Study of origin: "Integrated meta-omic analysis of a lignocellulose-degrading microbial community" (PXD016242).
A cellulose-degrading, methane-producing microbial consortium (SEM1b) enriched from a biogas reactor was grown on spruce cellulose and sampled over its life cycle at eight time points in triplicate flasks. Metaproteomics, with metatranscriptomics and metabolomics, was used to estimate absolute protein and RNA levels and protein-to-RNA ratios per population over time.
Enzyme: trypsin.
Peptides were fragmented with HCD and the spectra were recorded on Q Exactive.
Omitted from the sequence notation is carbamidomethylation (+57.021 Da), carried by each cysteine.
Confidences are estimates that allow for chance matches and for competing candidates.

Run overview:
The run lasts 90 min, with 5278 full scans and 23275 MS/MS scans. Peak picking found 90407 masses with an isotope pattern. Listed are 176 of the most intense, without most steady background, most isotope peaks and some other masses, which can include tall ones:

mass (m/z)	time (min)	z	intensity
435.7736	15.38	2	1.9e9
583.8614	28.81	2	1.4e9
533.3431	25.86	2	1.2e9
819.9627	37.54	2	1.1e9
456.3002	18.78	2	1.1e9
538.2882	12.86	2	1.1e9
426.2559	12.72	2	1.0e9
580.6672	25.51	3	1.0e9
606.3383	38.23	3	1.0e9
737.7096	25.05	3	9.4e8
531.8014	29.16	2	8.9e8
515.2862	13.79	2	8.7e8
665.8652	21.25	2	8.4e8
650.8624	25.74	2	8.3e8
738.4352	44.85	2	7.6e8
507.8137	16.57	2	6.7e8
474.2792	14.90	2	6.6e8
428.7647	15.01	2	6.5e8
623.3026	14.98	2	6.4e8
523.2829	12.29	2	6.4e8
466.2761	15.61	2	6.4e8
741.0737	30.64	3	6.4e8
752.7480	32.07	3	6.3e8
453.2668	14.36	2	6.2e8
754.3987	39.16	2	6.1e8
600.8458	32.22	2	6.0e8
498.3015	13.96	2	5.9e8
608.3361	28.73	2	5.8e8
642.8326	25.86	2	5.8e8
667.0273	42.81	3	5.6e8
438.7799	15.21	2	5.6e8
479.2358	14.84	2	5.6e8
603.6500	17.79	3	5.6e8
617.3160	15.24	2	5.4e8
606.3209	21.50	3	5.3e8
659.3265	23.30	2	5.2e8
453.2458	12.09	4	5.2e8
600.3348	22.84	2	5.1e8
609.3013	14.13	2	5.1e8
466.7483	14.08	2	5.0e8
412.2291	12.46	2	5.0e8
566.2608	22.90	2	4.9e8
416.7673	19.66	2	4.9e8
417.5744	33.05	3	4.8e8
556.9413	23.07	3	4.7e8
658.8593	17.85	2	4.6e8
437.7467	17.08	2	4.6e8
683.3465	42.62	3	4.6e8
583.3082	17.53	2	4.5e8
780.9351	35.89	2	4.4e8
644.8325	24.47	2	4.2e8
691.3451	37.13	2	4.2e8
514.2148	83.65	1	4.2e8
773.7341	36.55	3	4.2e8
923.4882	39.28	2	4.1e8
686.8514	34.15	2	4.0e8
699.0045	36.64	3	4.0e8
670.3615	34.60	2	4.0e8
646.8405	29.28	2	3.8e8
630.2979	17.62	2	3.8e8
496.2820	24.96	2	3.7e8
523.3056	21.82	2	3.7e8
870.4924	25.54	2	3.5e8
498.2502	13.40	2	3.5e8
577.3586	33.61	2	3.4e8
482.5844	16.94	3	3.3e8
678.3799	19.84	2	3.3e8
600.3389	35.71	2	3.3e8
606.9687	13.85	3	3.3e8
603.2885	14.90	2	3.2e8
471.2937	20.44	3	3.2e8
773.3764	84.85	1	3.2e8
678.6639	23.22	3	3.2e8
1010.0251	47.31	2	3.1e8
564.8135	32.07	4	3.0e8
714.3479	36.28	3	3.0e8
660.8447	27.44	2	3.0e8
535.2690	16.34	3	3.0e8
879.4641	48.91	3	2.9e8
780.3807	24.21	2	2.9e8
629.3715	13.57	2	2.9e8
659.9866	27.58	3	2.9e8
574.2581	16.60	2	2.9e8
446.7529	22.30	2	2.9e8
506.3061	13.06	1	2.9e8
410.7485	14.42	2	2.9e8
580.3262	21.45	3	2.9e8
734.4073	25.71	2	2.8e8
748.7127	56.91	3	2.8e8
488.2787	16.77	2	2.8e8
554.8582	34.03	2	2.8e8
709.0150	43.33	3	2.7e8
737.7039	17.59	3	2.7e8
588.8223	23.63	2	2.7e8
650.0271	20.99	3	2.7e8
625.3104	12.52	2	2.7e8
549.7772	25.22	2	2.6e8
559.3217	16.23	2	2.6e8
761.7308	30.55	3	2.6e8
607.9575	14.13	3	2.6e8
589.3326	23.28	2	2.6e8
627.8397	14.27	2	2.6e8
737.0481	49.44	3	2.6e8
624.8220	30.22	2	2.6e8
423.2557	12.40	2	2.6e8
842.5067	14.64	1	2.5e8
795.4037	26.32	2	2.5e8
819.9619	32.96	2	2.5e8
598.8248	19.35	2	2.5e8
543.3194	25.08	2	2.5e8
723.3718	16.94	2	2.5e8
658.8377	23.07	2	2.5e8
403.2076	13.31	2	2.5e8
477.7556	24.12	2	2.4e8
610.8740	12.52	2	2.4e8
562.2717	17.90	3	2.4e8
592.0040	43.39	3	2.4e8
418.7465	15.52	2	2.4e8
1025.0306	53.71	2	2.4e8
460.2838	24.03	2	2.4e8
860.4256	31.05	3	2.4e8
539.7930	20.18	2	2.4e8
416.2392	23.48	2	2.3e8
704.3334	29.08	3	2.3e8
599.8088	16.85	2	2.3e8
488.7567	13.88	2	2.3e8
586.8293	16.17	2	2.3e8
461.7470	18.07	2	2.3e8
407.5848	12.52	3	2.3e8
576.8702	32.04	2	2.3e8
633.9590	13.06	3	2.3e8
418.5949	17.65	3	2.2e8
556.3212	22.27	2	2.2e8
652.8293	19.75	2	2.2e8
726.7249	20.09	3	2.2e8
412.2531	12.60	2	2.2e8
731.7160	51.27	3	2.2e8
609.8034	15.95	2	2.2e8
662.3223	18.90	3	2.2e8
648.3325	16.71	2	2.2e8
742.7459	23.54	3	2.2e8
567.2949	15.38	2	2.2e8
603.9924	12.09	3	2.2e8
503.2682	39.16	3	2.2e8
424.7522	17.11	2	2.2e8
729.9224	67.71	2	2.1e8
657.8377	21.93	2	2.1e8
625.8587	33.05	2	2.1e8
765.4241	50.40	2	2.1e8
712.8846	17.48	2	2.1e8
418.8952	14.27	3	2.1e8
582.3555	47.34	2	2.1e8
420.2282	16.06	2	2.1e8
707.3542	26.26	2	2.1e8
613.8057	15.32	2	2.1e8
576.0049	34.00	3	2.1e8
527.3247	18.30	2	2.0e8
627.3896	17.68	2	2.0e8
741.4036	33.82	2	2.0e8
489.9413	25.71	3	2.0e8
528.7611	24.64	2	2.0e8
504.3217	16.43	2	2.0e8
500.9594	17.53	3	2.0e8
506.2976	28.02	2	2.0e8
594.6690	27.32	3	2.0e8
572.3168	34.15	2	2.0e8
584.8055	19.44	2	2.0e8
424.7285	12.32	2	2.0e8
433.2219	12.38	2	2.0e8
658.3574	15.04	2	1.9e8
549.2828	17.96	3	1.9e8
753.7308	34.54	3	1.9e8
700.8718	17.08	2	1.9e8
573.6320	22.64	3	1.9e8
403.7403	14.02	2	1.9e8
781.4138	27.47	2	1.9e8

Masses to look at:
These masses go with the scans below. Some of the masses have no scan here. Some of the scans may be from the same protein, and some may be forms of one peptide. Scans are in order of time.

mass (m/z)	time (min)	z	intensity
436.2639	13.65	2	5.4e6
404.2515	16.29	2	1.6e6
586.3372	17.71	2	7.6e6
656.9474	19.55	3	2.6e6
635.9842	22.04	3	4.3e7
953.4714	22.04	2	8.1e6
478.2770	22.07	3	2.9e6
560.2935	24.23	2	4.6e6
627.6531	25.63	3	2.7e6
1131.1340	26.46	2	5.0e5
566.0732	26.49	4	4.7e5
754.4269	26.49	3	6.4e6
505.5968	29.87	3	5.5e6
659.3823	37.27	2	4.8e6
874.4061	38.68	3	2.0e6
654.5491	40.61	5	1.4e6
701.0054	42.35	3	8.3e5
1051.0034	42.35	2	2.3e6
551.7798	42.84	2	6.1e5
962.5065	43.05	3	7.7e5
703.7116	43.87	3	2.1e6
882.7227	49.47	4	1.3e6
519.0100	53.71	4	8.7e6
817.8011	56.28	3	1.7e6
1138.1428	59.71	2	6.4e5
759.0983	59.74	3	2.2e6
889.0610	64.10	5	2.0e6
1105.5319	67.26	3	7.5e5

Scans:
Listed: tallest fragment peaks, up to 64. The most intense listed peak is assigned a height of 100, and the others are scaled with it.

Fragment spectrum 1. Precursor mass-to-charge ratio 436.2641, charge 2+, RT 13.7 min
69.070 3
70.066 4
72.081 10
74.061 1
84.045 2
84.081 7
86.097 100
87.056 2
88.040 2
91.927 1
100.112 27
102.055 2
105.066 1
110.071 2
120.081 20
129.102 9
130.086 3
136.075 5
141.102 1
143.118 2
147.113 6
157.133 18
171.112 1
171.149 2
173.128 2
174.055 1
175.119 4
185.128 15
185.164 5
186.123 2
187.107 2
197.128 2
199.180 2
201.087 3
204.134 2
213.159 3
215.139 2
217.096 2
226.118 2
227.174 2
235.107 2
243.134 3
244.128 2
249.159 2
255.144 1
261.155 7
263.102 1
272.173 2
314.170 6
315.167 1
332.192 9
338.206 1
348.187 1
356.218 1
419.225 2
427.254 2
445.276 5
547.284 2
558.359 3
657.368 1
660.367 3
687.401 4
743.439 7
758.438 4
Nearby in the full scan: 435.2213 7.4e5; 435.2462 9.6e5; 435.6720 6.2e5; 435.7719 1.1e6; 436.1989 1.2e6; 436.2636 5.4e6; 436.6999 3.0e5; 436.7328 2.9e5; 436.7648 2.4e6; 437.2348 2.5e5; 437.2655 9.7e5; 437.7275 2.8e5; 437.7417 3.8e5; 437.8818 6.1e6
Ions assigned: 147.11 (y1 +K); 261.16 (y2 +N); 332.19 (y3 +A); 445.28 (y4 +I); 558.36 (y5 +I); 687.40 (y6 +E); 758.44 (y7 +A); 185.13 (b2 +IA); 314.17 (b3 +E); 427.25 (b4 +I); 129.10 (y1-H2O); 130.09 (y1-NH3); 244.13 (y2-NH3); 315.17 (y3-NH3); 157.13 (a2); 199.18 (internal-II-CO); 201.09 (internal-AE); 215.14 (internal-EI-CO); 227.17 (internal-II); 243.13 (internal-EI); 338.21 (internal-EII-H2O); 356.22 (internal-EII); 84.05 (immonium E-H2O); 84.08 (immonium K-NH3); 86.10 (immonium L/I); 87.06 (immonium N); 102.06 (immonium E)
ID: IAEIIANK
Assignment confidence: very high

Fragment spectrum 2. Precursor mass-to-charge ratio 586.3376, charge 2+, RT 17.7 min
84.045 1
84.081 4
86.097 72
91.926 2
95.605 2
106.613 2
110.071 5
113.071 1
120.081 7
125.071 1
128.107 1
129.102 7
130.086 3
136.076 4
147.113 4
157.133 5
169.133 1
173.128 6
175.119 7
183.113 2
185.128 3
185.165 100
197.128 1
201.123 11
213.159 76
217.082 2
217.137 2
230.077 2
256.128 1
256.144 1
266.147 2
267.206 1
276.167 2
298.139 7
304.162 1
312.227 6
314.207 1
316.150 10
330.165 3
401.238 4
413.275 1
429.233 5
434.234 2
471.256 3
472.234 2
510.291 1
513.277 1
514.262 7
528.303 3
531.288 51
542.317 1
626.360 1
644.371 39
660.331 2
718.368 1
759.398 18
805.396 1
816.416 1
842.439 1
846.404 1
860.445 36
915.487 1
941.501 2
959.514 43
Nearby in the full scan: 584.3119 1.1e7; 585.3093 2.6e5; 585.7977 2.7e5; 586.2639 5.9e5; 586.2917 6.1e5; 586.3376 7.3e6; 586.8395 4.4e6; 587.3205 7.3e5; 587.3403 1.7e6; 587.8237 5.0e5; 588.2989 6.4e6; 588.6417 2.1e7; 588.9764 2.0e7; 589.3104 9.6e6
Ions assigned: 175.12 (y1 +R); 276.17 (y2 +T); 434.23 (y4 +GT); 531.29 (y5 +P); 266.15 (y5 2+); 644.37 (y6 +I); 759.40 (y7 +D); 860.45 (y8 +T); 959.51 (y9 +V); 213.16 (b2 +VI); 312.23 (b3 +V); 413.28 (b4 +T); 528.30 (b5 +D); 513.28 (y5-H2O); 514.26 (y5-NH3); 626.36 (y6-H2O); 842.44 (y8-H2O); 941.50 (y9-H2O); 471.26 (y9-H2O 2+); 510.29 (b5-H2O); 185.17 (a2); 173.13 (internal-VT-CO); 183.11 (internal-VT-H2O); 201.12 (internal-VT); 217.08 (internal-TD); 256.13 (internal-PGT); 298.14 (internal-VTD-H2O); 314.21 (internal-IVT); 316.15 (internal-VTD); 330.17 (internal-TDI); 429.23 (internal-IVTD); 86.10 (immonium L/I)
ID: VIVTDIPGTTR
Assignment confidence: very high

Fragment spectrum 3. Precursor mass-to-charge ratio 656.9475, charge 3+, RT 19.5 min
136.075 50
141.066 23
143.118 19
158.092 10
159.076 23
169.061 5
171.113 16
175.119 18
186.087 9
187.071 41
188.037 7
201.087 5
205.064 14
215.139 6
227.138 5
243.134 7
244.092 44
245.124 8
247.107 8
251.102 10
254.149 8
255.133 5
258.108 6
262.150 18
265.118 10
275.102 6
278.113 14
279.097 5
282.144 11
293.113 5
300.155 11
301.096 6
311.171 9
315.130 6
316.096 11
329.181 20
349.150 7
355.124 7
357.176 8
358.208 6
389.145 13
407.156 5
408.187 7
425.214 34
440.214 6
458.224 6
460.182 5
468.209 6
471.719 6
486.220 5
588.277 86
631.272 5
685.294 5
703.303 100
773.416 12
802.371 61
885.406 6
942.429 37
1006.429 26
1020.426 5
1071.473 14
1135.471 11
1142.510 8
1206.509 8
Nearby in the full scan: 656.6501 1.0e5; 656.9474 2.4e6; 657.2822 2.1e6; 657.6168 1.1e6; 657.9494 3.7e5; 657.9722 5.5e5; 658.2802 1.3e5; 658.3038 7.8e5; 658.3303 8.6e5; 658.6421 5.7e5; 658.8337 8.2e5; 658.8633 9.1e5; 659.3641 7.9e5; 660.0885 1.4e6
Ions assigned: none
ID: no reliable match

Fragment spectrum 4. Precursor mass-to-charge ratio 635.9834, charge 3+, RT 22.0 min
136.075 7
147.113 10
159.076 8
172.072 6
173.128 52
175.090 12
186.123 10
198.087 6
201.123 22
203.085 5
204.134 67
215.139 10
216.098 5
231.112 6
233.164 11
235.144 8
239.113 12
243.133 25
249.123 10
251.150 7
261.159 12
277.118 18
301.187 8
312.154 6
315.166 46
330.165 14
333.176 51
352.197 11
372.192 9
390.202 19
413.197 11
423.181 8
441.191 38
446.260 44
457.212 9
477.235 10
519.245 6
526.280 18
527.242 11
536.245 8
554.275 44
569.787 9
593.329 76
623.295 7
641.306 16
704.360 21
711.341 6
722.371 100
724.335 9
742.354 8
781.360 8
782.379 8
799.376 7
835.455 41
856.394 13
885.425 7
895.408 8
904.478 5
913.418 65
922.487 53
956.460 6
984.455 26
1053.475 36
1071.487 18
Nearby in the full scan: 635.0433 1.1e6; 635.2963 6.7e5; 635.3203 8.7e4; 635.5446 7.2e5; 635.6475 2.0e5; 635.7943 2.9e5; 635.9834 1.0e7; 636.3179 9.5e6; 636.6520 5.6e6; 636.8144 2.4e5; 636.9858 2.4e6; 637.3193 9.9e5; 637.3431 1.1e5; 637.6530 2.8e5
Ions assigned: 147.11 (y1 +K); 204.13 (y3 2+ +FL); 593.33 (y5 +GE); 722.37 (y6 +E); 835.46 (y7 +I); 159.08 (b2 +SA); 956.46 (b9); 1071.49 (b10 +D); 536.25 (b10 2+); 704.36 (y6-H2O); 1053.48 (b10-H2O); 527.24 (b10-H2O 2+); 372.19 (internal-EFL-H2O); 390.20 (internal-EFL)
ID: SAIPEKSNEDIEGEFLK
Assignment confidence: high

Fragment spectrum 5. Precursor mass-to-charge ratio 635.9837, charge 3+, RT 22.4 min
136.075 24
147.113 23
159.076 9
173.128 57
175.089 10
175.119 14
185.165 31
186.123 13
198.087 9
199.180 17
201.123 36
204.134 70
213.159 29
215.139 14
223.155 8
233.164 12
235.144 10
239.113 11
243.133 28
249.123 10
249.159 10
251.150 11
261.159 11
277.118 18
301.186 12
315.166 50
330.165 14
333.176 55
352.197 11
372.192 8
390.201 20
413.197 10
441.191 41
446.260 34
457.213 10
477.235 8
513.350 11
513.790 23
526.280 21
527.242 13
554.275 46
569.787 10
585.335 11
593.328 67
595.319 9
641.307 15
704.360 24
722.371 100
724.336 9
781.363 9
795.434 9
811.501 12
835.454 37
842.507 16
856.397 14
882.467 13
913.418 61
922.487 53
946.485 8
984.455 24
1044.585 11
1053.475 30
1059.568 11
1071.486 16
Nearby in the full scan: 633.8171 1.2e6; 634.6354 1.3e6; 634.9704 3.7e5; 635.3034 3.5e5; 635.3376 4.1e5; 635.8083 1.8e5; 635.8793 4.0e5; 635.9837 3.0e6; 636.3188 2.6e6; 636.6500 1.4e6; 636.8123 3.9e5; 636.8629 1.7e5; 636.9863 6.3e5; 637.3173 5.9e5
The same precursor as scan 4 and at about the same time. Shared peaks include that scan's b2, b10, y1, y3 2+, y5, y6 and y7.
Ions assigned: 147.11 (y1 +K); 204.13 (y3 2+ +FL); 593.33 (y5 +GE); 722.37 (y6 +E); 835.45 (y7 +I); 159.08 (b2 +SA); 1071.49 (b10); 704.36 (y6-H2O); 1053.48 (b10-H2O); 527.24 (b10-H2O 2+); 372.19 (internal-EFL-H2O); 390.20 (internal-EFL)
ID: SAIPEKSNEDIEGEFLK
Assignment confidence: high

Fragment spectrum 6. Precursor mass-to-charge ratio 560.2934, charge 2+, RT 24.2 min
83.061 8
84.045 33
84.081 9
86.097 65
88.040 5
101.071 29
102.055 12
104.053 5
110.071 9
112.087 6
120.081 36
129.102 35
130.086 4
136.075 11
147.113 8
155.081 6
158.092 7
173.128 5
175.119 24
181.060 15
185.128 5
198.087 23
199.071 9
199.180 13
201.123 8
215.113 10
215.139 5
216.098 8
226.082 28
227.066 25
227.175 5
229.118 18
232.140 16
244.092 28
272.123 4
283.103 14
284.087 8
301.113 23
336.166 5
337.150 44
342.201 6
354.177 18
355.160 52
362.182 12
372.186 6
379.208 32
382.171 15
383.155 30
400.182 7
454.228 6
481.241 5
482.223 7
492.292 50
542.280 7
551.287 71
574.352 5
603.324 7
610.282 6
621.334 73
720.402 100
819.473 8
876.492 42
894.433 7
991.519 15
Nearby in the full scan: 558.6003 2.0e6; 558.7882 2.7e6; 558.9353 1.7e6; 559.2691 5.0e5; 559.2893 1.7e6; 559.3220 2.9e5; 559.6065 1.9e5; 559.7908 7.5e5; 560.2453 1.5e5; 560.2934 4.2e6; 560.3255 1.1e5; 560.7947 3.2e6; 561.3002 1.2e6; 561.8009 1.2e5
Ions assigned: 175.12 (y1 +R); 232.14 (y2 +G); 379.21 (y3 +F); 492.29 (y4 +I); 621.33 (y5 +E); 720.40 (y6 +V); 819.47 (y7 +V); 876.49 (y8 +G); 991.52 (y9 +D); 244.09 (b2 +QD); 301.11 (b3 +G); 400.18 (b4 +V); 158.09 (y1-NH3); 215.11 (y2-NH3); 362.18 (y3-NH3); 603.32 (y5-H2O); 226.08 (b2-H2O); 227.07 (b2-NH3); 283.10 (b3-H2O); 284.09 (b3-NH3); 382.17 (b4-H2O); 383.16 (b4-NH3); 481.24 (b5-H2O); 482.22 (b5-NH3); 610.28 (b6-H2O); 101.07 (a1); 216.10 (a2); 372.19 (a4); 551.29 (precursor-H2O 2+); 201.12 (internal-VE-CO); 229.12 (internal-VE); 272.12 (internal-DGV); 342.20 (internal-VEI); 84.05 (immonium E-H2O); 86.10 (immonium L/I); 88.04 (immonium D); 102.06 (immonium E); 112.09 (immonium R-NH3); 120.08 (immonium F)
ID: QDGVVEIFGR
Assignment confidence: very high

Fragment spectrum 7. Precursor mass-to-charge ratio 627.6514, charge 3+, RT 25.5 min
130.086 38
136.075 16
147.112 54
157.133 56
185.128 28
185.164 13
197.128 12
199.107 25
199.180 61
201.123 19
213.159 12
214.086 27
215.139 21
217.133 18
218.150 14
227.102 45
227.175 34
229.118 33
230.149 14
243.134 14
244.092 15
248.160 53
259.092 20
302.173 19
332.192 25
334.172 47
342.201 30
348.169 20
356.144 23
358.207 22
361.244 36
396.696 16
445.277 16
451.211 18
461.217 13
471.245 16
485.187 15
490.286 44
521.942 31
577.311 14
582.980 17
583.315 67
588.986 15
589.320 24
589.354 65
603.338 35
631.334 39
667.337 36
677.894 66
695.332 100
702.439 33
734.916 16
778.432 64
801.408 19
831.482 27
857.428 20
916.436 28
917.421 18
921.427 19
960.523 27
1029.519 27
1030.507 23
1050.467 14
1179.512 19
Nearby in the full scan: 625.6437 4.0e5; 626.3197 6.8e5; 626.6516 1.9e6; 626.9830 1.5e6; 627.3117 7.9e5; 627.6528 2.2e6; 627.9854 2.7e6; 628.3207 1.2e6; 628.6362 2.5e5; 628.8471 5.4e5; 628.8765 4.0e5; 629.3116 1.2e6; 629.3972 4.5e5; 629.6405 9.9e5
Ions assigned: 147.11 (y1 +K); 248.16 (y2 +T); 361.24 (y3 +I); 490.29 (y4 +E); 589.35 (y5 +V); 702.44 (y6 +I); 831.48 (y7 +E); 960.52 (y8 +E); 451.21 (b3 +FM[+15.9949]R); 695.33 (b5 +PF); 348.17 (b5 2+); 396.70 (b6 2+ +P); 921.43 (b7 +E); 461.22 (b7 2+); 1050.47 (b8 +E); 1179.51 (b9 +E); 130.09 (y1-NH3); 230.15 (y2-H2O); 631.33 (b5-CH4SO); 857.43 (b7-CH4SO); 667.34 (a5); 342.20 (internal-EIV); 356.14 (internal-PEE); 471.25 (internal-EEIV); 485.19 (internal-PEEE)
ID: FM[+15.9949]RPFPEEEIVEITK
Assignment confidence: very high

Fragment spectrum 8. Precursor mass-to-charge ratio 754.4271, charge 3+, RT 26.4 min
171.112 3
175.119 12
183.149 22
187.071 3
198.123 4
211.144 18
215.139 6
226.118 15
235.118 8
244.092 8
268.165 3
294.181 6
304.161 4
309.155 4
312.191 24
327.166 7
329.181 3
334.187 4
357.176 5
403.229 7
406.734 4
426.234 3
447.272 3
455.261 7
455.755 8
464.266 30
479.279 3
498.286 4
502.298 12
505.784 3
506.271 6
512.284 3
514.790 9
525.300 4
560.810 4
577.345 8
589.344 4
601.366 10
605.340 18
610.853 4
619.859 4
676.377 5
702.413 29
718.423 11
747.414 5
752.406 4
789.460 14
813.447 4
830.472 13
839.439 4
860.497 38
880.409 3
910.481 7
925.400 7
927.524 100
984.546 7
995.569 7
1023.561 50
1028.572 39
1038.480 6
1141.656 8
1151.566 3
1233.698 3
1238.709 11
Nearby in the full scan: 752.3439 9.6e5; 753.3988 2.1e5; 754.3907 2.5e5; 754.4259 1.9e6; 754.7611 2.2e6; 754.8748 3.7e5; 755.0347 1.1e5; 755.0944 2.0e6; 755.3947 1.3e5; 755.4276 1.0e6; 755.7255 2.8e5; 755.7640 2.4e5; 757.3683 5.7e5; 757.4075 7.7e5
Ions assigned: 175.12 (y1 +R); 304.16 (y2 +E); 403.23 (y3 +V); 502.30 (y4 +V); 601.37 (y5 +V); 702.41 (y6 +T); 830.47 (y7 +Q); 927.52 (y8 +P); 464.27 (y8 2+); 1028.57 (y9 +T); 514.79 (y9 2+); 1141.66 (y10 +I); 1238.71 (y11 +P); 619.86 (y11 2+); 506.27 (b5); 605.34 (b6 +V); 718.42 (b7 +I); 789.46 (b8 +A); 860.50 (b9 +A); 1023.56 (b10 +Y); 512.28 (b10 2+); 560.81 (b11 2+ +P); 1233.70 (b12 +I); 813.45 (y7-NH3); 406.73 (y7-H2O 2+); 455.26 (y8-H2O 2+); 455.76 (y8-NH3 2+); 505.78 (y9-H2O 2+); 610.85 (y11-H2O 2+); 577.35 (a6); 995.57 (a10); 183.15 (internal-PI-CO); 198.12 (internal-PQ-CO); 211.14 (internal-PI); 215.14 (internal-IT); 226.12 (internal-PQ); 235.12 (internal-PH); 294.18 (internal-PIT-H2O); 309.16 (internal-TPQ-H2O); 312.19 (internal-PIT); 327.17 (internal-TPQ); 329.18 (internal-QTV); 334.19 (internal-PHV); 426.23 (internal-PQTV); 447.27 (internal-PHVI); 525.30 (internal-PQTVV); 589.34 (internal-PHVIAA)
ID: LASPHVIAAYPITPQTVVVER
Assignment confidence: very high
Probable co-eluting peptide: DAGLLLSEEYGNAR (2+), giving 187.07 (b2); 244.09 (b3); 357.18 (b4); 925.40 (y8); 1038.48 (y9); 1151.57 (y10)

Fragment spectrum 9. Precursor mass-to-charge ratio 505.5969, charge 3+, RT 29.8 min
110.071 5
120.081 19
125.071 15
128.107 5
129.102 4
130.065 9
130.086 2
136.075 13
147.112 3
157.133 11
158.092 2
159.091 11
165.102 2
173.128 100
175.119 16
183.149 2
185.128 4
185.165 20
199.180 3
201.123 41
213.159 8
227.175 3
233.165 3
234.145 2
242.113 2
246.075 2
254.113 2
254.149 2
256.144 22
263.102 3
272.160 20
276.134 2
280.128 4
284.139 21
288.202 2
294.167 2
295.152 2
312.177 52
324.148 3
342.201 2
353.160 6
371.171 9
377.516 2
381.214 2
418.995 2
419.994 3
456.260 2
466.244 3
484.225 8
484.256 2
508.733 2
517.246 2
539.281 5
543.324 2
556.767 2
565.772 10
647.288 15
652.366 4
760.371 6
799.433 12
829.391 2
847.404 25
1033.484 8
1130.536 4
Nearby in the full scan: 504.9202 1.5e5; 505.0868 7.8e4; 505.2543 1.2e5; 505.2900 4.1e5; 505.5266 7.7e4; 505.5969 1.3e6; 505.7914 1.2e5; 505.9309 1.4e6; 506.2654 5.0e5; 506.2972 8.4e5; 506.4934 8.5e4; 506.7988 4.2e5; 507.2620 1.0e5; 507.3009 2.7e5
Ions assigned: 175.12 (y1 +R); 312.18 (y2 +H); 484.23 (y4 +GD); 647.29 (y5 +Y); 324.15 (y5 2+); 760.37 (y6 +I); 847.40 (y7 +S); 1033.48 (y8 +W); 517.25 (y8 2+); 1130.54 (y9 +P); 565.77 (y9 2+); 201.12 (b2 +SL); 272.16 (b3 +A); 158.09 (y1-NH3); 294.17 (y2-H2O); 295.15 (y2-NH3); 829.39 (y7-H2O); 508.73 (y8-NH3 2+); 556.77 (y9-H2O 2+); 254.15 (b3-H2O); 173.13 (a2); 157.13 (internal-LA-CO); 185.13 (internal-LA); 256.14 (internal-PW-CO); 284.14 (internal-PW); 353.16 (internal-PWS-H2O); 371.17 (internal-PWS); 484.26 (internal-LPWS); 110.07 (immonium H); 136.08 (immonium Y); 159.09 (immonium W)
ID: SLALPWSIYGDHR
Assignment confidence: very high
Probable co-eluting peptide: VIFLGTFSK (2+), giving 147.11 (y1); 213.16 (b2); 234.15 (y2); 381.21 (y3); 539.28 (y5); 652.37 (y6); 799.43 (y7)

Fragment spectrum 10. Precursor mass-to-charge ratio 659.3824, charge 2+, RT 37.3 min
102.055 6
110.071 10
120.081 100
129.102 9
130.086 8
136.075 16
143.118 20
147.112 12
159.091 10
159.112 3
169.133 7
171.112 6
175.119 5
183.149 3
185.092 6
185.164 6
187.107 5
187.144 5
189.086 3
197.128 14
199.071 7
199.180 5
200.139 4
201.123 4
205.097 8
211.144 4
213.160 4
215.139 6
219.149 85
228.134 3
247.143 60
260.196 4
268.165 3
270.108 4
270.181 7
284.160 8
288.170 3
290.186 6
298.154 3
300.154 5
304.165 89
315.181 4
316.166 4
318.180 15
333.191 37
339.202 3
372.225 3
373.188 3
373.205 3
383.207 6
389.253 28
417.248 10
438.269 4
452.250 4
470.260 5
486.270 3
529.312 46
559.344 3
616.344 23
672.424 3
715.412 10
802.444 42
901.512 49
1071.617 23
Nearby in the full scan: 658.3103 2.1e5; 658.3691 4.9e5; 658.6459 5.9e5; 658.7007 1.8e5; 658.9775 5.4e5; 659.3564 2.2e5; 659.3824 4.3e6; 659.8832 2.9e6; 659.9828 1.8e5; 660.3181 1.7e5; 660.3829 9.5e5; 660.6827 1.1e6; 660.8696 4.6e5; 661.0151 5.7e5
Ions assigned: 147.11 (y1 +K); 333.19 (y2 +W); 529.31 (y4 +PV); 616.34 (y5 +S); 715.41 (y6 +V); 802.44 (y7 +S); 901.51 (y8 +V); 1071.62 (y10 +GI); 247.14 (b2 +VF); 304.17 (b3 +G); 417.25 (b4 +I); 129.10 (y1-H2O); 130.09 (y1-NH3); 315.18 (y2-H2O); 316.17 (y2-NH3); 219.15 (a2); 389.25 (a4); 143.12 (internal-GI-CO); 159.11 (internal-VS-CO); 169.13 (internal-PV-CO); 171.11 (internal-GI); 185.09 (internal-SP); 185.16 (internal-IV-CO); 187.11 (internal-VS); 197.13 (internal-PV); 205.10 (internal-FG); 213.16 (internal-IV); 270.18 (internal-GIV); 284.16 (internal-VSP); 318.18 (internal-FGI); 373.21 (internal-VSVS); 383.21 (internal-PVW); 120.08 (immonium F); 159.09 (immonium W)
ID: VFGIVSVSPVWK
Assignment confidence: very high

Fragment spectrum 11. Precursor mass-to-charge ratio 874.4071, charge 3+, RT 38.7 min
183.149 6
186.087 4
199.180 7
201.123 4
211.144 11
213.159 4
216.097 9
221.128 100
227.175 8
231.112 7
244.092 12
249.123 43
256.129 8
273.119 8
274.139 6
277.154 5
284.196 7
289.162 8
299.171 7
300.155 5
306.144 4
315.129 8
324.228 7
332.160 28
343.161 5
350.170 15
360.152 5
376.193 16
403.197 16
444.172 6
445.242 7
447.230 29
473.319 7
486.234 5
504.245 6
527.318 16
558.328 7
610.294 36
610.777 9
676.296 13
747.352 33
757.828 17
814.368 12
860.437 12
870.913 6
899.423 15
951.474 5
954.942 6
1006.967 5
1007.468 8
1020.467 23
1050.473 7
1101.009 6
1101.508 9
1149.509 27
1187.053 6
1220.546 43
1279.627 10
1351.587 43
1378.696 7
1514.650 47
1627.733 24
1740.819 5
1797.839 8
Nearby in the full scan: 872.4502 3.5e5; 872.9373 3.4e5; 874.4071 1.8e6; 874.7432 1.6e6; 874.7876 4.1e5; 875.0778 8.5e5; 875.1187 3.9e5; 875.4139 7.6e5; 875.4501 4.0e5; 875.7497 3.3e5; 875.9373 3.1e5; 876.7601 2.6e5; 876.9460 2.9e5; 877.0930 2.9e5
Ions assigned: 289.16 (y3 +GGR); 376.19 (y4 +S); 447.23 (y5 +A); 610.29 (y6 +Y); 747.35 (y7 +H); 860.44 (y8 +L); 1020.47 (y9 +C); 1149.51 (y10 +E); 1220.55 (y11 +A); 610.78 (y11 2+); 1351.59 (y12 +M); 676.30 (y12 2+); 1514.65 (y13 +Y); 757.83 (y13 2+); 1627.73 (y14 +L); 814.37 (y14 2+); 1740.82 (y15 +L); 870.91 (y15 2+); 1797.84 (y16 +G); 899.42 (y16 2+); 1006.97 (y18 2+ +SQ); 1101.01 (y20 2+ +TS); 1187.05 (y22 2+ +TA); 249.12 (b2 +TF); 350.17 (b3 +T); 954.94 (y17-NH3 2+); 231.11 (b2-H2O); 332.16 (b3-H2O); 403.20 (b4-H2O); 504.25 (b5-H2O); 221.13 (a2); 186.09 (internal-QG); 199.18 (internal-LL-CO); 216.10 (internal-SQ); 227.18 (internal-LL); 256.13 (internal-TAT-H2O); 273.12 (internal-SQG); 274.14 (internal-TAT); 277.15 (internal-LY); 284.20 (internal-GLL); 299.17 (internal-QGL); 360.15 (internal-SSQG); 1007.47 (y18 2+ 13C); 1101.51 (y20 2+ 13C)
ID: TFTATSSQGLLYMAECLHYASGGR
Assignment confidence: very high

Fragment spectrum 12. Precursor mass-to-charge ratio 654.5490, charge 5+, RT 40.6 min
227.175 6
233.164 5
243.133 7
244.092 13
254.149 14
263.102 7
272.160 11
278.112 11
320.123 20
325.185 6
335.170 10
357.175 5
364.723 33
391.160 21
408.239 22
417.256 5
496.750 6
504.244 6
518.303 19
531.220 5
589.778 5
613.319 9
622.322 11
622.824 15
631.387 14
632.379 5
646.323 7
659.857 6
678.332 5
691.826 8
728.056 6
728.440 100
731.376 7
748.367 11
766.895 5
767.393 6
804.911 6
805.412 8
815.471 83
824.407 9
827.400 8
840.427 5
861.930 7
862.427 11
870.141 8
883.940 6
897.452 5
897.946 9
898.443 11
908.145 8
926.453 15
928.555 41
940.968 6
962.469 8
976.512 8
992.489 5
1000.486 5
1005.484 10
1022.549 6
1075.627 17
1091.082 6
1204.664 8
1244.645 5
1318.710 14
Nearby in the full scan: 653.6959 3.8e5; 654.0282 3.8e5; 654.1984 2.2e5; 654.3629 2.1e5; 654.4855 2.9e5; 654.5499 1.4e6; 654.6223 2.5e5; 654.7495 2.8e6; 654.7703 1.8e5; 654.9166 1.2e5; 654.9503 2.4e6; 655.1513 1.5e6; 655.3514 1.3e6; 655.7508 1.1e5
Ions assigned: none
ID: no reliable match

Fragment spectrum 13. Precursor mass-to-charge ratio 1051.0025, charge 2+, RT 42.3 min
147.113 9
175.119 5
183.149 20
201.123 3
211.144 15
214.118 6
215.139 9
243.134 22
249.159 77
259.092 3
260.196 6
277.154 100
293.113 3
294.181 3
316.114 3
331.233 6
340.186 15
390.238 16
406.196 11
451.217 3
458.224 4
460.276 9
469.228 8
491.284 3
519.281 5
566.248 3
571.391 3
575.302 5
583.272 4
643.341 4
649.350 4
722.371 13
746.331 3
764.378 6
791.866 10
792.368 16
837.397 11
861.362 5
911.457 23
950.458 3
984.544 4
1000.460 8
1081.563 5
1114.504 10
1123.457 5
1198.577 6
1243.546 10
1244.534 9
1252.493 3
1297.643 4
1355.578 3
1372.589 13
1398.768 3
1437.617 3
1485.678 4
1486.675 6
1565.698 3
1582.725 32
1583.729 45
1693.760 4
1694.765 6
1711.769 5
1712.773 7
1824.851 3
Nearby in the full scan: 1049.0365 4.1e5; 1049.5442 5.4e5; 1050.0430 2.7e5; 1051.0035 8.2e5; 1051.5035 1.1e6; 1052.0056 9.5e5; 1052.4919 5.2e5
Ions assigned: 147.11 (y1 +K); 260.20 (y2 +L); 331.23 (y3 +A); 460.28 (y4 +E); 575.30 (y5 +D); 722.37 (y6 +F); 837.40 (y7 +D); 1000.46 (y8 +Y); 1114.50 (y9 +N); 1243.55 (y10 +E); 1372.59 (y11 +E); 1485.68 (y12 +L); 1582.73 (y13 +P); 791.87 (y13 2+); 1711.77 (y14 +E); 1824.85 (y15 +I); 277.15 (b2 +IY); 390.24 (b3 +I); 519.28 (b4 +E); 1565.70 (y13-NH3); 1693.76 (y14-H2O); 249.16 (a2); 491.28 (a4); 183.15 (internal-PL-CO); 211.14 (internal-PL); 215.14 (internal-IE-CO); 243.13 (internal-IE); 259.09 (internal-EE); 316.11 (internal-DEA); 340.19 (internal-IEP); 406.20 (internal-YIE); 469.23 (internal-EPLE); 583.27 (internal-PLEEN); 746.33 (internal-PLEENY); 792.37 (y13 2+ 13C); 1486.68 (y12 13C); 1583.73 (y13 13C); 1694.77 (y14-H2O 13C); 1712.77 (y14 13C)
ID: IYIEPLEENYDFDEALK
Assignment confidence: very high

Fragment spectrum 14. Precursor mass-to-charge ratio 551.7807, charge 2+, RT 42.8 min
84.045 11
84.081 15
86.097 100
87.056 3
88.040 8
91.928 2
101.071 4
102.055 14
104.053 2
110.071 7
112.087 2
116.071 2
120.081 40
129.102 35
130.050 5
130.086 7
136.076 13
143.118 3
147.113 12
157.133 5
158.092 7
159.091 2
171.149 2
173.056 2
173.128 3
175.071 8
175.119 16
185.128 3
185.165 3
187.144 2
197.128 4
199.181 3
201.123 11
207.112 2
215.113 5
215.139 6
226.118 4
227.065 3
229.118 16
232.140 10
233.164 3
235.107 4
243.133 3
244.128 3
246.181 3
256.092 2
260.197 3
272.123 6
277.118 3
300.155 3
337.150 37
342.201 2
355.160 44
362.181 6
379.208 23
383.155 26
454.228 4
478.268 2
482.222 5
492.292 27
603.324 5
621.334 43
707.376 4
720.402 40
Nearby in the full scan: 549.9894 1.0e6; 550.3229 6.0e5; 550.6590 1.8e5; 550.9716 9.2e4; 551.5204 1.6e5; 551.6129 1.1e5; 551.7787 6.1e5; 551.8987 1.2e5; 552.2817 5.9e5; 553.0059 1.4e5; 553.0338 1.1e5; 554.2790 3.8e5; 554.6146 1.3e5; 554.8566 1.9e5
Compared with scan 6, this peptide measures about 17.03 Da lighter. Recurring here: scan 6's y1, y2, y3, y4, y5 and y6. Moved by the same mass: that scan's b2 to 227.07, b4 to 383.16.
Ions assigned: 175.12 (y1 +R); 232.14 (y2 +G); 379.21 (y3 +F); 492.29 (y4 +I); 621.33 (y5 +E); 720.40 (y6 +V); 227.07 (b2 +[-17.0265]-QD); 383.16 (b4 +GV); 482.22 (b5 +V); 158.09 (y1-NH3); 215.11 (y2-NH3); 362.18 (y3-NH3); 603.32 (y5-H2O); 84.05 (a1); 256.09 (a3); 355.16 (a4); 454.23 (a5); 173.06 (internal-DG); 201.12 (internal-VE-CO); 215.14 (internal-EI-CO); 229.12 (internal-VE); 243.13 (internal-EI); 272.12 (internal-DGV); 342.20 (internal-VEI); 86.10 (immonium L/I); 88.04 (immonium D); 101.07 (immonium Q); 102.06 (immonium E); 112.09 (immonium R-NH3); 120.08 (immonium F)
ID: [-17.0265]-QDGVVEIFGR
Assignment confidence: very high

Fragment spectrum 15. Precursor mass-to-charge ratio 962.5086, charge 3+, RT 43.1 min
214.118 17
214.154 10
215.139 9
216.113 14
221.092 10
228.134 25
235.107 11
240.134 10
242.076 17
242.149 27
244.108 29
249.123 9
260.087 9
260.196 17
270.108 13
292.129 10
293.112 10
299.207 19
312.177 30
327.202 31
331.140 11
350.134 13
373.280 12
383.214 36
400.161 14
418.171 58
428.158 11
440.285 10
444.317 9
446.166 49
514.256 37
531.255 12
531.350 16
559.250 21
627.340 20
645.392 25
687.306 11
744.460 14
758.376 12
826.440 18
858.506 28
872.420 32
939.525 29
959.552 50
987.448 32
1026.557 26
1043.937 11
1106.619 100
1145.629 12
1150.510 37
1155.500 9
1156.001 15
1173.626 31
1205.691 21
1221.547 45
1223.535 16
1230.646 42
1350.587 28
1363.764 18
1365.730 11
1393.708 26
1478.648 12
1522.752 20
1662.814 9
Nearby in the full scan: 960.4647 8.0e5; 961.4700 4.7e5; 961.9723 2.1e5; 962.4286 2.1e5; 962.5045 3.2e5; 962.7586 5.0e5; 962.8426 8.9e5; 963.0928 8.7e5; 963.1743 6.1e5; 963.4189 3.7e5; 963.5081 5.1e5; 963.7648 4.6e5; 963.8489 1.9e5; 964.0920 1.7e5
Ions assigned: 260.20 (y2 +LK); 373.28 (y3 +L); 444.32 (y4 +A); 531.35 (y5 +S); 645.39 (y6 +N); 744.46 (y7 +V); 858.51 (y8 +N); 959.55 (y9 +T); 1106.62 (y10 +F); 1205.69 (y11 +V); 1363.76 (y13 +GT); 228.13 (b3 +AVG); 327.20 (b4 +V); 440.29 (b5 +I); 826.44 (b8 +DRD); 939.53 (b9 +I); 1026.56 (b10 +S); 1173.63 (b11 +F); 1230.65 (b12 +G); 1393.71 (b13 +Y); 1522.75 (b14 +E); 1662.81 (b16-H2O); 299.21 (a4); 1145.63 (a11); 214.12 (internal-NV); 221.09 (internal-GY); 235.11 (internal-SF); 249.12 (internal-FT); 292.13 (internal-SFG); 293.11 (internal-YE); 350.13 (internal-GYE)
ID: AVGVIDRDISFGYEGTVFTNVNSALLK
Assignment confidence: very high

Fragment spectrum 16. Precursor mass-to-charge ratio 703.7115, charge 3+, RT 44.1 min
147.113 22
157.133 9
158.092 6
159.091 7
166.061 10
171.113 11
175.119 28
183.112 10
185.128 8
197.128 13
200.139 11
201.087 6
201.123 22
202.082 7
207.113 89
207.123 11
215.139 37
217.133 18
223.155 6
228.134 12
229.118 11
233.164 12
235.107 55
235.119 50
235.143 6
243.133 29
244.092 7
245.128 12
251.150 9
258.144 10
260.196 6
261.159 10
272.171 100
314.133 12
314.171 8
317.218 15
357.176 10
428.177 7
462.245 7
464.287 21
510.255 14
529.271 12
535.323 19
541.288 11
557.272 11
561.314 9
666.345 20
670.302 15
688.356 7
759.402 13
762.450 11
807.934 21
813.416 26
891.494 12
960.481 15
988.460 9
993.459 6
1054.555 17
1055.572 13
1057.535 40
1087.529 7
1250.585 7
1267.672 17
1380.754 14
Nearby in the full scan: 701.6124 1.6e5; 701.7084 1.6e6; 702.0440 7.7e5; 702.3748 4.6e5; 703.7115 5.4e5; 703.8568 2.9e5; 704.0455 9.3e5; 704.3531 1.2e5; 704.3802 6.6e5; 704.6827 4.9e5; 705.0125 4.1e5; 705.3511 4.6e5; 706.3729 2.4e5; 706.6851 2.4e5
Ions assigned: 147.11 (y1 +K); 260.20 (y2 +L); 317.22 (y3 +G); 464.29 (y4 +F); 535.32 (y5 +A); 762.45 (y7 +NI); 891.49 (y8 +E); 1054.56 (y9 +Y); 1267.67 (y11 +NV); 1380.75 (y12 +L); 759.40 (y13 2+ +H); 807.93 (y14 2+ +P); 235.11 (b2 +YA); 1055.57 (b9); 207.11 (a2); 357.18 (internal-ENI); 462.25 (internal-PHLN); 561.31 (internal-PHLNV)
ID: YALFPHLNVYENIAFGLK
Assignment confidence: very high

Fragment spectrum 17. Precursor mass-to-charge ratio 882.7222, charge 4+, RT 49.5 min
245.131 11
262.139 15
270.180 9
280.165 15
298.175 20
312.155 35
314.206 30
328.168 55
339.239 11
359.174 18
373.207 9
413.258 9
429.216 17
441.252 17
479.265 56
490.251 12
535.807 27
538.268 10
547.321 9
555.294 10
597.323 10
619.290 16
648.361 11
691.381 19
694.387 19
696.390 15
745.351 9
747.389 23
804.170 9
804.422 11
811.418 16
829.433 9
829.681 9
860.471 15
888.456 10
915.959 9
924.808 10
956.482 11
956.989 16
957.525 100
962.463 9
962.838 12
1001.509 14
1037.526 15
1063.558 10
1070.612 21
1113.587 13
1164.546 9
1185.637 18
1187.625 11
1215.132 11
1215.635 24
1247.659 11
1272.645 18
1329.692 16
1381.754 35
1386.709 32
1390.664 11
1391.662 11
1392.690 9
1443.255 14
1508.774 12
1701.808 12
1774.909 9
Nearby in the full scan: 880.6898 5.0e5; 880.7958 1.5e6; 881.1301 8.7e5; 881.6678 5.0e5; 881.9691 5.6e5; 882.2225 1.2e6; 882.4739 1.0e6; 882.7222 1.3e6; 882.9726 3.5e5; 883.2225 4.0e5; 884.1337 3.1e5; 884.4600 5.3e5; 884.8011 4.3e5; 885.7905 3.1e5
Ions assigned: 262.14 (y2 +DK); 490.25 (y4 +EV); 619.29 (y5 +E); 747.39 (y6 +K); 860.47 (y7 +L); 957.53 (y8 +P); 479.27 (y8 2+); 1070.61 (y9 +I); 535.81 (y9 2+); 1185.64 (y10 +D); 1381.75 (y12 +PV); 691.38 (y12 2+); 1774.91 (y15 +TYE); 956.48 (y16 2+ +H); 1063.56 (y18 2+ +LT); 1215.13 (y21 2+ +GFV); 1272.65 (y22 2+ +D); 314.21 (b3 +VLT); 245.13 (internal-MI); 280.17 (internal-TPV-H2O); 298.18 (internal-TPV); 312.16 (internal-PVD); 328.17 (internal-PVM); 339.24 (internal-PLK); 359.17 (internal-MIN); 429.22 (internal-TPVM); 441.25 (internal-PVMI); 555.29 (internal-PVMIN); 597.32 (internal-PLKEE); 696.39 (internal-PLKEEV); 956.99 (y16 2+ 13C); 1215.64 (y21 2+ 13C)
ID: VLTPVMINLDGFVLTHTYEPVDIPLKEEVDK as its M+3 isotope
Assignment confidence: low
Could also be: VLTPVMIN[+0.9840]LDGFVLTHTYEPVDIPLKEEVDK as its M+2 isotope - very low

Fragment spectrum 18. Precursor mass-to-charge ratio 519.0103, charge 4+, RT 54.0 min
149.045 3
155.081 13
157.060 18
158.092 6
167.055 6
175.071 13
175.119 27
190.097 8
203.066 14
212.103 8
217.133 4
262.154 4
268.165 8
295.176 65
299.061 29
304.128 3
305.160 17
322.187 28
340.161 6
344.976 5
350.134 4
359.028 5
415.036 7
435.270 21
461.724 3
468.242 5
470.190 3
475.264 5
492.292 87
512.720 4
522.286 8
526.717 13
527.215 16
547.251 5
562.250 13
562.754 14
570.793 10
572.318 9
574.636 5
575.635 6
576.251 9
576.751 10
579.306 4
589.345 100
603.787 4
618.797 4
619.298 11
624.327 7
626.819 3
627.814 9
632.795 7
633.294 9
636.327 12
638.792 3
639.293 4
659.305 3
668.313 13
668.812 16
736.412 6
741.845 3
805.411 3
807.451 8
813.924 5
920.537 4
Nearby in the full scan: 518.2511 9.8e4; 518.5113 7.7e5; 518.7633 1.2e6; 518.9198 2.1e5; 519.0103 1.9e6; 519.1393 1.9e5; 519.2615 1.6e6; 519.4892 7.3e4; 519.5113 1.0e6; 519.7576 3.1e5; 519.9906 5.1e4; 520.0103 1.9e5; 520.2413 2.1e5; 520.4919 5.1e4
Ions assigned: none
ID: no confident match

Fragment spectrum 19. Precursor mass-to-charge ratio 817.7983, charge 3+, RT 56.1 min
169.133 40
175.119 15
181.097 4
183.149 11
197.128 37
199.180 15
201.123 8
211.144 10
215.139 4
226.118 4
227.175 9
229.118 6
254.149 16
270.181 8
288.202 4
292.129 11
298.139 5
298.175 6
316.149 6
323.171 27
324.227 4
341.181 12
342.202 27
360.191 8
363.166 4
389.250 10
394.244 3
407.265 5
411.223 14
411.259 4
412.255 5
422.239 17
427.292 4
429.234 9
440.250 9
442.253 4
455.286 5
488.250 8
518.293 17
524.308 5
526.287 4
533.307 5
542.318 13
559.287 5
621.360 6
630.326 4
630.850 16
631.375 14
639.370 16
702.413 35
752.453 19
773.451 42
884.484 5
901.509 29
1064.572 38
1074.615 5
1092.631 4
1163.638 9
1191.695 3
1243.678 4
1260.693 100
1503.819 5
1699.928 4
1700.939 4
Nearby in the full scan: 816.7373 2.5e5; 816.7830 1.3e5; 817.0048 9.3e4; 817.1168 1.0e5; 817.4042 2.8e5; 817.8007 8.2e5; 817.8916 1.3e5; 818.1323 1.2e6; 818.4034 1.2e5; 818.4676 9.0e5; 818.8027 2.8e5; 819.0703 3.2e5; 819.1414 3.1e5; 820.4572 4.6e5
Ions assigned: 175.12 (y1 +R); 288.20 (y2 +I); 389.25 (y3 +T); 518.29 (y4 +E); 631.38 (y5 +I); 702.41 (y6 +A); 773.45 (y7 +A); 901.51 (y8 +Q); 1064.57 (y9 +Y); 1163.64 (y10 +V); 1260.69 (y11 +P); 630.85 (y11 2+); 1503.82 (y14 +GSV); 1699.93 (y16 +PV); 227.18 (b2 +IL); 342.20 (b3 +D); 455.29 (b4 +L); 542.32 (b5 +S); 639.37 (b6 +P); 752.45 (b7 +I); 1092.63 (b11); 1191.70 (b12 +V); 884.48 (y8-NH3); 442.25 (y8-H2O 2+); 524.31 (b5-H2O); 621.36 (b6-H2O); 1074.62 (b11-H2O); 199.18 (a2); 427.29 (a4); 169.13 (internal-PV-CO); 183.15 (internal-PI-CO); 197.13 (internal-PV); 201.12 (internal-LS); 211.14 (internal-PI); 215.14 (internal-TI); 229.12 (internal-LD); 254.15 (internal-PVG); 292.13 (internal-YQ); 298.14 (internal-DLS-H2O); 298.18 (internal-LSP); 316.15 (internal-DLS); 341.18 (internal-PVGS); 360.19 (internal-PVY); 363.17 (internal-YQA); 407.27 (internal-PIPV); 411.26 (internal-LSPI); 429.23 (internal-LDLS); 440.25 (internal-PVGSV); 488.25 (internal-PVYQ); 559.29 (internal-PVYQA); 630.33 (internal-PVYQAA); 1700.94 (y16 13C)
ID: ILDLSPIPVGSVPVYQAAIETIR
Assignment confidence: low
Could also be: ILDISPIPVGSVPVYQAAIETIR - low

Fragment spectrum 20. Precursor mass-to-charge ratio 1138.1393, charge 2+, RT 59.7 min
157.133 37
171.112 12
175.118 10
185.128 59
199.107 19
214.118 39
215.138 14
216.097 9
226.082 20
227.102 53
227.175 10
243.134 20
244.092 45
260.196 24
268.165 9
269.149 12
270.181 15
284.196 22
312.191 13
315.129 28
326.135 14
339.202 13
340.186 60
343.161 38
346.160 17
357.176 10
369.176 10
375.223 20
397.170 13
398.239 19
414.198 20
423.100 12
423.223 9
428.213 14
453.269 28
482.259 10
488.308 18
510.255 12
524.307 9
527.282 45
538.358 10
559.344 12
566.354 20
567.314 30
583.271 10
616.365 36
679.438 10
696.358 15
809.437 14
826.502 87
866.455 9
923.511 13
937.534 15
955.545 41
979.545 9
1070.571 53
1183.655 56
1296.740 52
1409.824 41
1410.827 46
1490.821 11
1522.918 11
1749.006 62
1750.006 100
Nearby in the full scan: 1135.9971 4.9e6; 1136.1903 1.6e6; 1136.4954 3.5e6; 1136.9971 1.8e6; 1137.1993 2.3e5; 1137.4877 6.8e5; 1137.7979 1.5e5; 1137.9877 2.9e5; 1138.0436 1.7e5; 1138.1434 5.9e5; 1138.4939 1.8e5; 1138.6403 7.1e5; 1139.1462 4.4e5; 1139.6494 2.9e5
Ions assigned: 260.20 (y2 +LK); 375.22 (y3 +D); 488.31 (y4 +L); 559.34 (y5 +A); 616.37 (y6 +G); 826.50 (y8 +PL); 955.55 (y9 +E); 1070.57 (y10 +D); 1183.66 (y11 +L); 1296.74 (y12 +L); 1409.82 (y13 +L); 1522.92 (y14 +I); 1749.01 (y16 +PE); 185.13 (b2 +AI); 284.20 (b3 +V); 398.24 (b4 +N); 527.28 (b5 +E); 866.46 (b8 +PEI); 979.55 (b9 +L); 937.53 (y9-H2O); 510.26 (b5-NH3); 157.13 (a2); 171.11 (internal-LG); 199.11 (internal-EP-CO); 214.12 (internal-VN); 215.14 (internal-EI-CO); 216.10 (internal-NE-CO); 226.08 (internal-NE-H2O); 227.10 (internal-EP); 227.18 (internal-IL); 243.13 (internal-EI); 244.09 (internal-NE); 268.17 (internal-PLG); 339.20 (internal-PLGA); 340.19 (internal-PEI); 343.16 (internal-VNE); 357.18 (internal-GALD); 453.27 (internal-PEIL); 566.35 (internal-PEILL); 567.31 (internal-PLGALD); 679.44 (internal-PEILLL); 1410.83 (y13 13C); 1750.01 (y16 13C)
ID: AIVNEPEILLLDEPLGALDLK
Assignment confidence: very high

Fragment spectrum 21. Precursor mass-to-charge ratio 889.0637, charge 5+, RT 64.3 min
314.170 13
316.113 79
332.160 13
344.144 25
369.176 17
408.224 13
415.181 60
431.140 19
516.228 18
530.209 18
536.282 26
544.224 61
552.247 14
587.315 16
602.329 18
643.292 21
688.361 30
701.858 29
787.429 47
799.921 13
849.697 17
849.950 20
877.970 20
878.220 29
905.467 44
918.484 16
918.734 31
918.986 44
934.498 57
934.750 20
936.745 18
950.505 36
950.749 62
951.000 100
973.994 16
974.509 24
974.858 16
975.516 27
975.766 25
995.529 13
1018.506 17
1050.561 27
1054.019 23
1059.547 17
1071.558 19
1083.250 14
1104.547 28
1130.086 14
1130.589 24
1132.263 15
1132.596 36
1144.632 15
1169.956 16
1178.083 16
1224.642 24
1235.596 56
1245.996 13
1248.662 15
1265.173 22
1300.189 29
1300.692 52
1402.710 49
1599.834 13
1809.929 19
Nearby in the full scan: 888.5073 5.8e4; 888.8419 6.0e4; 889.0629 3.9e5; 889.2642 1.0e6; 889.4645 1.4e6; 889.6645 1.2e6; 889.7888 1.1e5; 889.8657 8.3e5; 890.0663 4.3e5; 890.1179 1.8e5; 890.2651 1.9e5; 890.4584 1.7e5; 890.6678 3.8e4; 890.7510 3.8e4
Ions assigned: none
ID: no reliable match

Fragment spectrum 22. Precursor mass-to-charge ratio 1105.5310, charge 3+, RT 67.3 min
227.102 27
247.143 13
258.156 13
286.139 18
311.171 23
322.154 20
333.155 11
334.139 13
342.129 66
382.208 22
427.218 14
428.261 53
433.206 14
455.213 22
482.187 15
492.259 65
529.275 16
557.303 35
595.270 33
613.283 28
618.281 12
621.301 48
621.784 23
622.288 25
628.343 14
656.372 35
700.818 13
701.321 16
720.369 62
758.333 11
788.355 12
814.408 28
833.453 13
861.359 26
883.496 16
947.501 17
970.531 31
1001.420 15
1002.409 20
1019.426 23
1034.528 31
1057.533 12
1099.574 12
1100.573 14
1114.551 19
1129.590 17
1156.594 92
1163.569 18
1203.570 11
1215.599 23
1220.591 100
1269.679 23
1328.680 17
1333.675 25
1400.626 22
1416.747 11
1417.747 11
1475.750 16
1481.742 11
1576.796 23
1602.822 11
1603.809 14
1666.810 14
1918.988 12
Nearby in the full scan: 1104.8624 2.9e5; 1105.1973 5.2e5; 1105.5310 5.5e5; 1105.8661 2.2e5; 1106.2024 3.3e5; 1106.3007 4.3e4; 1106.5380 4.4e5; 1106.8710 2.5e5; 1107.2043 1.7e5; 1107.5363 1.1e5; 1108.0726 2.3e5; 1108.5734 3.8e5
Ions assigned: 322.15 (y2 +M[+15.9949]R); 492.26 (y4 +GI); 621.30 (y5 +E); 720.37 (y6 +V); 833.45 (y7 +I); 947.50 (y8 +N); 1034.53 (y9 +S); 1163.57 (y10 +E); 1220.59 (y11 +G); 1333.68 (y12 +I); 1666.81 (y15 +ADF); 613.28 (b6); 1019.43 (b9 +YNE); 1400.63 (b13); 258.16 (y2-CH4SO); 428.26 (y4-CH4SO); 557.30 (y5-CH4SO); 656.37 (y6-CH4SO); 883.50 (y8-CH4SO); 970.53 (y9-CH4SO); 1099.57 (y10-CH4SO); 1156.59 (y11-CH4SO); 1203.57 (y11-NH3); 1269.68 (y12-CH4SO); 1416.75 (y13-CH4SO); 482.19 (b5-H2O); 595.27 (b6-H2O); 758.33 (b7-H2O); 1001.42 (b9-H2O); 1002.41 (b9-NH3); 286.14 (internal-VAD); 311.17 (internal-PVN); 333.16 (internal-NAF); 334.14 (internal-ADF); 342.13 (internal-PED); 382.21 (internal-PVNA); 433.21 (internal-FVAD); 455.21 (internal-PEDI); 529.28 (internal-PVNAF); 628.34 (internal-PVNAFV); 1100.57 (y10-CH4SO 13C); 1417.75 (y13-CH4SO 13C)
ID: GTPEDIYNEPVNAFVADFIGESNIVEGIM[+15.9949]R as its M+2 isotope
Assignment confidence: high

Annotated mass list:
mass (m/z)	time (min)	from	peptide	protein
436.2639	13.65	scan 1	IAEIIANK	thiI
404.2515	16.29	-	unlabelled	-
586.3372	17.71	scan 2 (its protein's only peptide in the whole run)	VIVTDIPGTTR	der (rests on one peptide)
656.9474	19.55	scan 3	unlabelled	-
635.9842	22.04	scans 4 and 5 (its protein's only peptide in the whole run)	SAIPEKSNEDIEGEFLK	Amidohydrolase 3 domain-containing protein (A0A1H2ZF91) (rests on one peptide)
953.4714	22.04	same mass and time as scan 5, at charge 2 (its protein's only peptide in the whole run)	SAIPEKSNEDIEGEFLK	Amidohydrolase 3 domain-containing protein (A0A1H2ZF91) (rests on one peptide)
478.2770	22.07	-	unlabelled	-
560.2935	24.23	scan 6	QDGVVEIFGR	potA
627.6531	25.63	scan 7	FM[+15.9949]RPFPEEEIVEITK	Pyruvate flavodoxin/ferredoxin oxidoreductase domain protein (A3DJ66)
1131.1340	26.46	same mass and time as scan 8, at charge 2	LASPHVIAAYPITPQTVVVER	Pyruvate flavodoxin/ferredoxin oxidoreductase domain protein (A3DJ66)
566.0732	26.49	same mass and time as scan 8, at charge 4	LASPHVIAAYPITPQTVVVER	Pyruvate flavodoxin/ferredoxin oxidoreductase domain protein (A3DJ66)
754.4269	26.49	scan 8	LASPHVIAAYPITPQTVVVER	Pyruvate flavodoxin/ferredoxin oxidoreductase domain protein (A3DJ66)
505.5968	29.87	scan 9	SLALPWSIYGDHR	Pyruvate flavodoxin/ferredoxin oxidoreductase domain protein (A3DJ66)
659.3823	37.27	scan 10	VFGIVSVSPVWK	thiI
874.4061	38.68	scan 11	TFTATSSQGLLYMAECLHYASGGR	Pyruvate flavodoxin/ferredoxin oxidoreductase domain protein (A3DJ66)
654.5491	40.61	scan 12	unlabelled	-
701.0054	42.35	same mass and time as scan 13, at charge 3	IYIEPLEENYDFDEALK	thiI
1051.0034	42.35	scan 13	IYIEPLEENYDFDEALK	thiI
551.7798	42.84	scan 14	[-17.0265]-QDGVVEIFGR	potA
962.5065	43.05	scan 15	AVGVIDRDISFGYEGTVFTNVNSALLK	Pyruvate flavodoxin/ferredoxin oxidoreductase domain protein (A3DJ66)
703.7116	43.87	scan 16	YALFPHLNVYENIAFGLK	potA
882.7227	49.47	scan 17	VLTPVMINLDGFVLTHTYEPVDIPLKEEVDK as its M+3 isotope (uncertain)	Pyruvate flavodoxin/ferredoxin oxidoreductase domain protein (A3DJ66)
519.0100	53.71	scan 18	unlabelled	-
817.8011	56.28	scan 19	ILDLSPIPVGSVPVYQAAIETIR (I or L uncertain)	thiC1
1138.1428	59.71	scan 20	AIVNEPEILLLDEPLGALDLK	potA
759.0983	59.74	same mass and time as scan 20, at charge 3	AIVNEPEILLLDEPLGALDLK	potA
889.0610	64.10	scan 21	unlabelled	-
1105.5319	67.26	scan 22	GTPEDIYNEPVNAFVADFIGESNIVEGIM[+15.9949]R as its M+2 isotope	potA

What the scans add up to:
- Scans 1, 10 and 13: 3 peptides of Probable tRNA sulfurtransferase (thiI, A3DEB6, Acetivibrio thermocellus). These scans cover residues 49-65, 70-81 and 273-280 of its 392 residues.
- Scans 6, 14, 16, 20 and 22: 4 peptides of Spermidine/putrescine import ATP-binding protein PotA (potA, A3DDF6, Acetivibrio thermocellus). These scans cover residues 87-104, 150-170 and 219-258 of its 352 residues.
- Scans 7, 8, 9, 11, 15 and 17: 6 peptides of Pyruvate flavodoxin/ferredoxin oxidoreductase domain protein (Cthe_2796, A3DJ66, Acetivibrio thermocellus). These scans cover residues 19-39, 76-99, 110-122, 159-189, 297-311 and 315-341 of its 395 residues.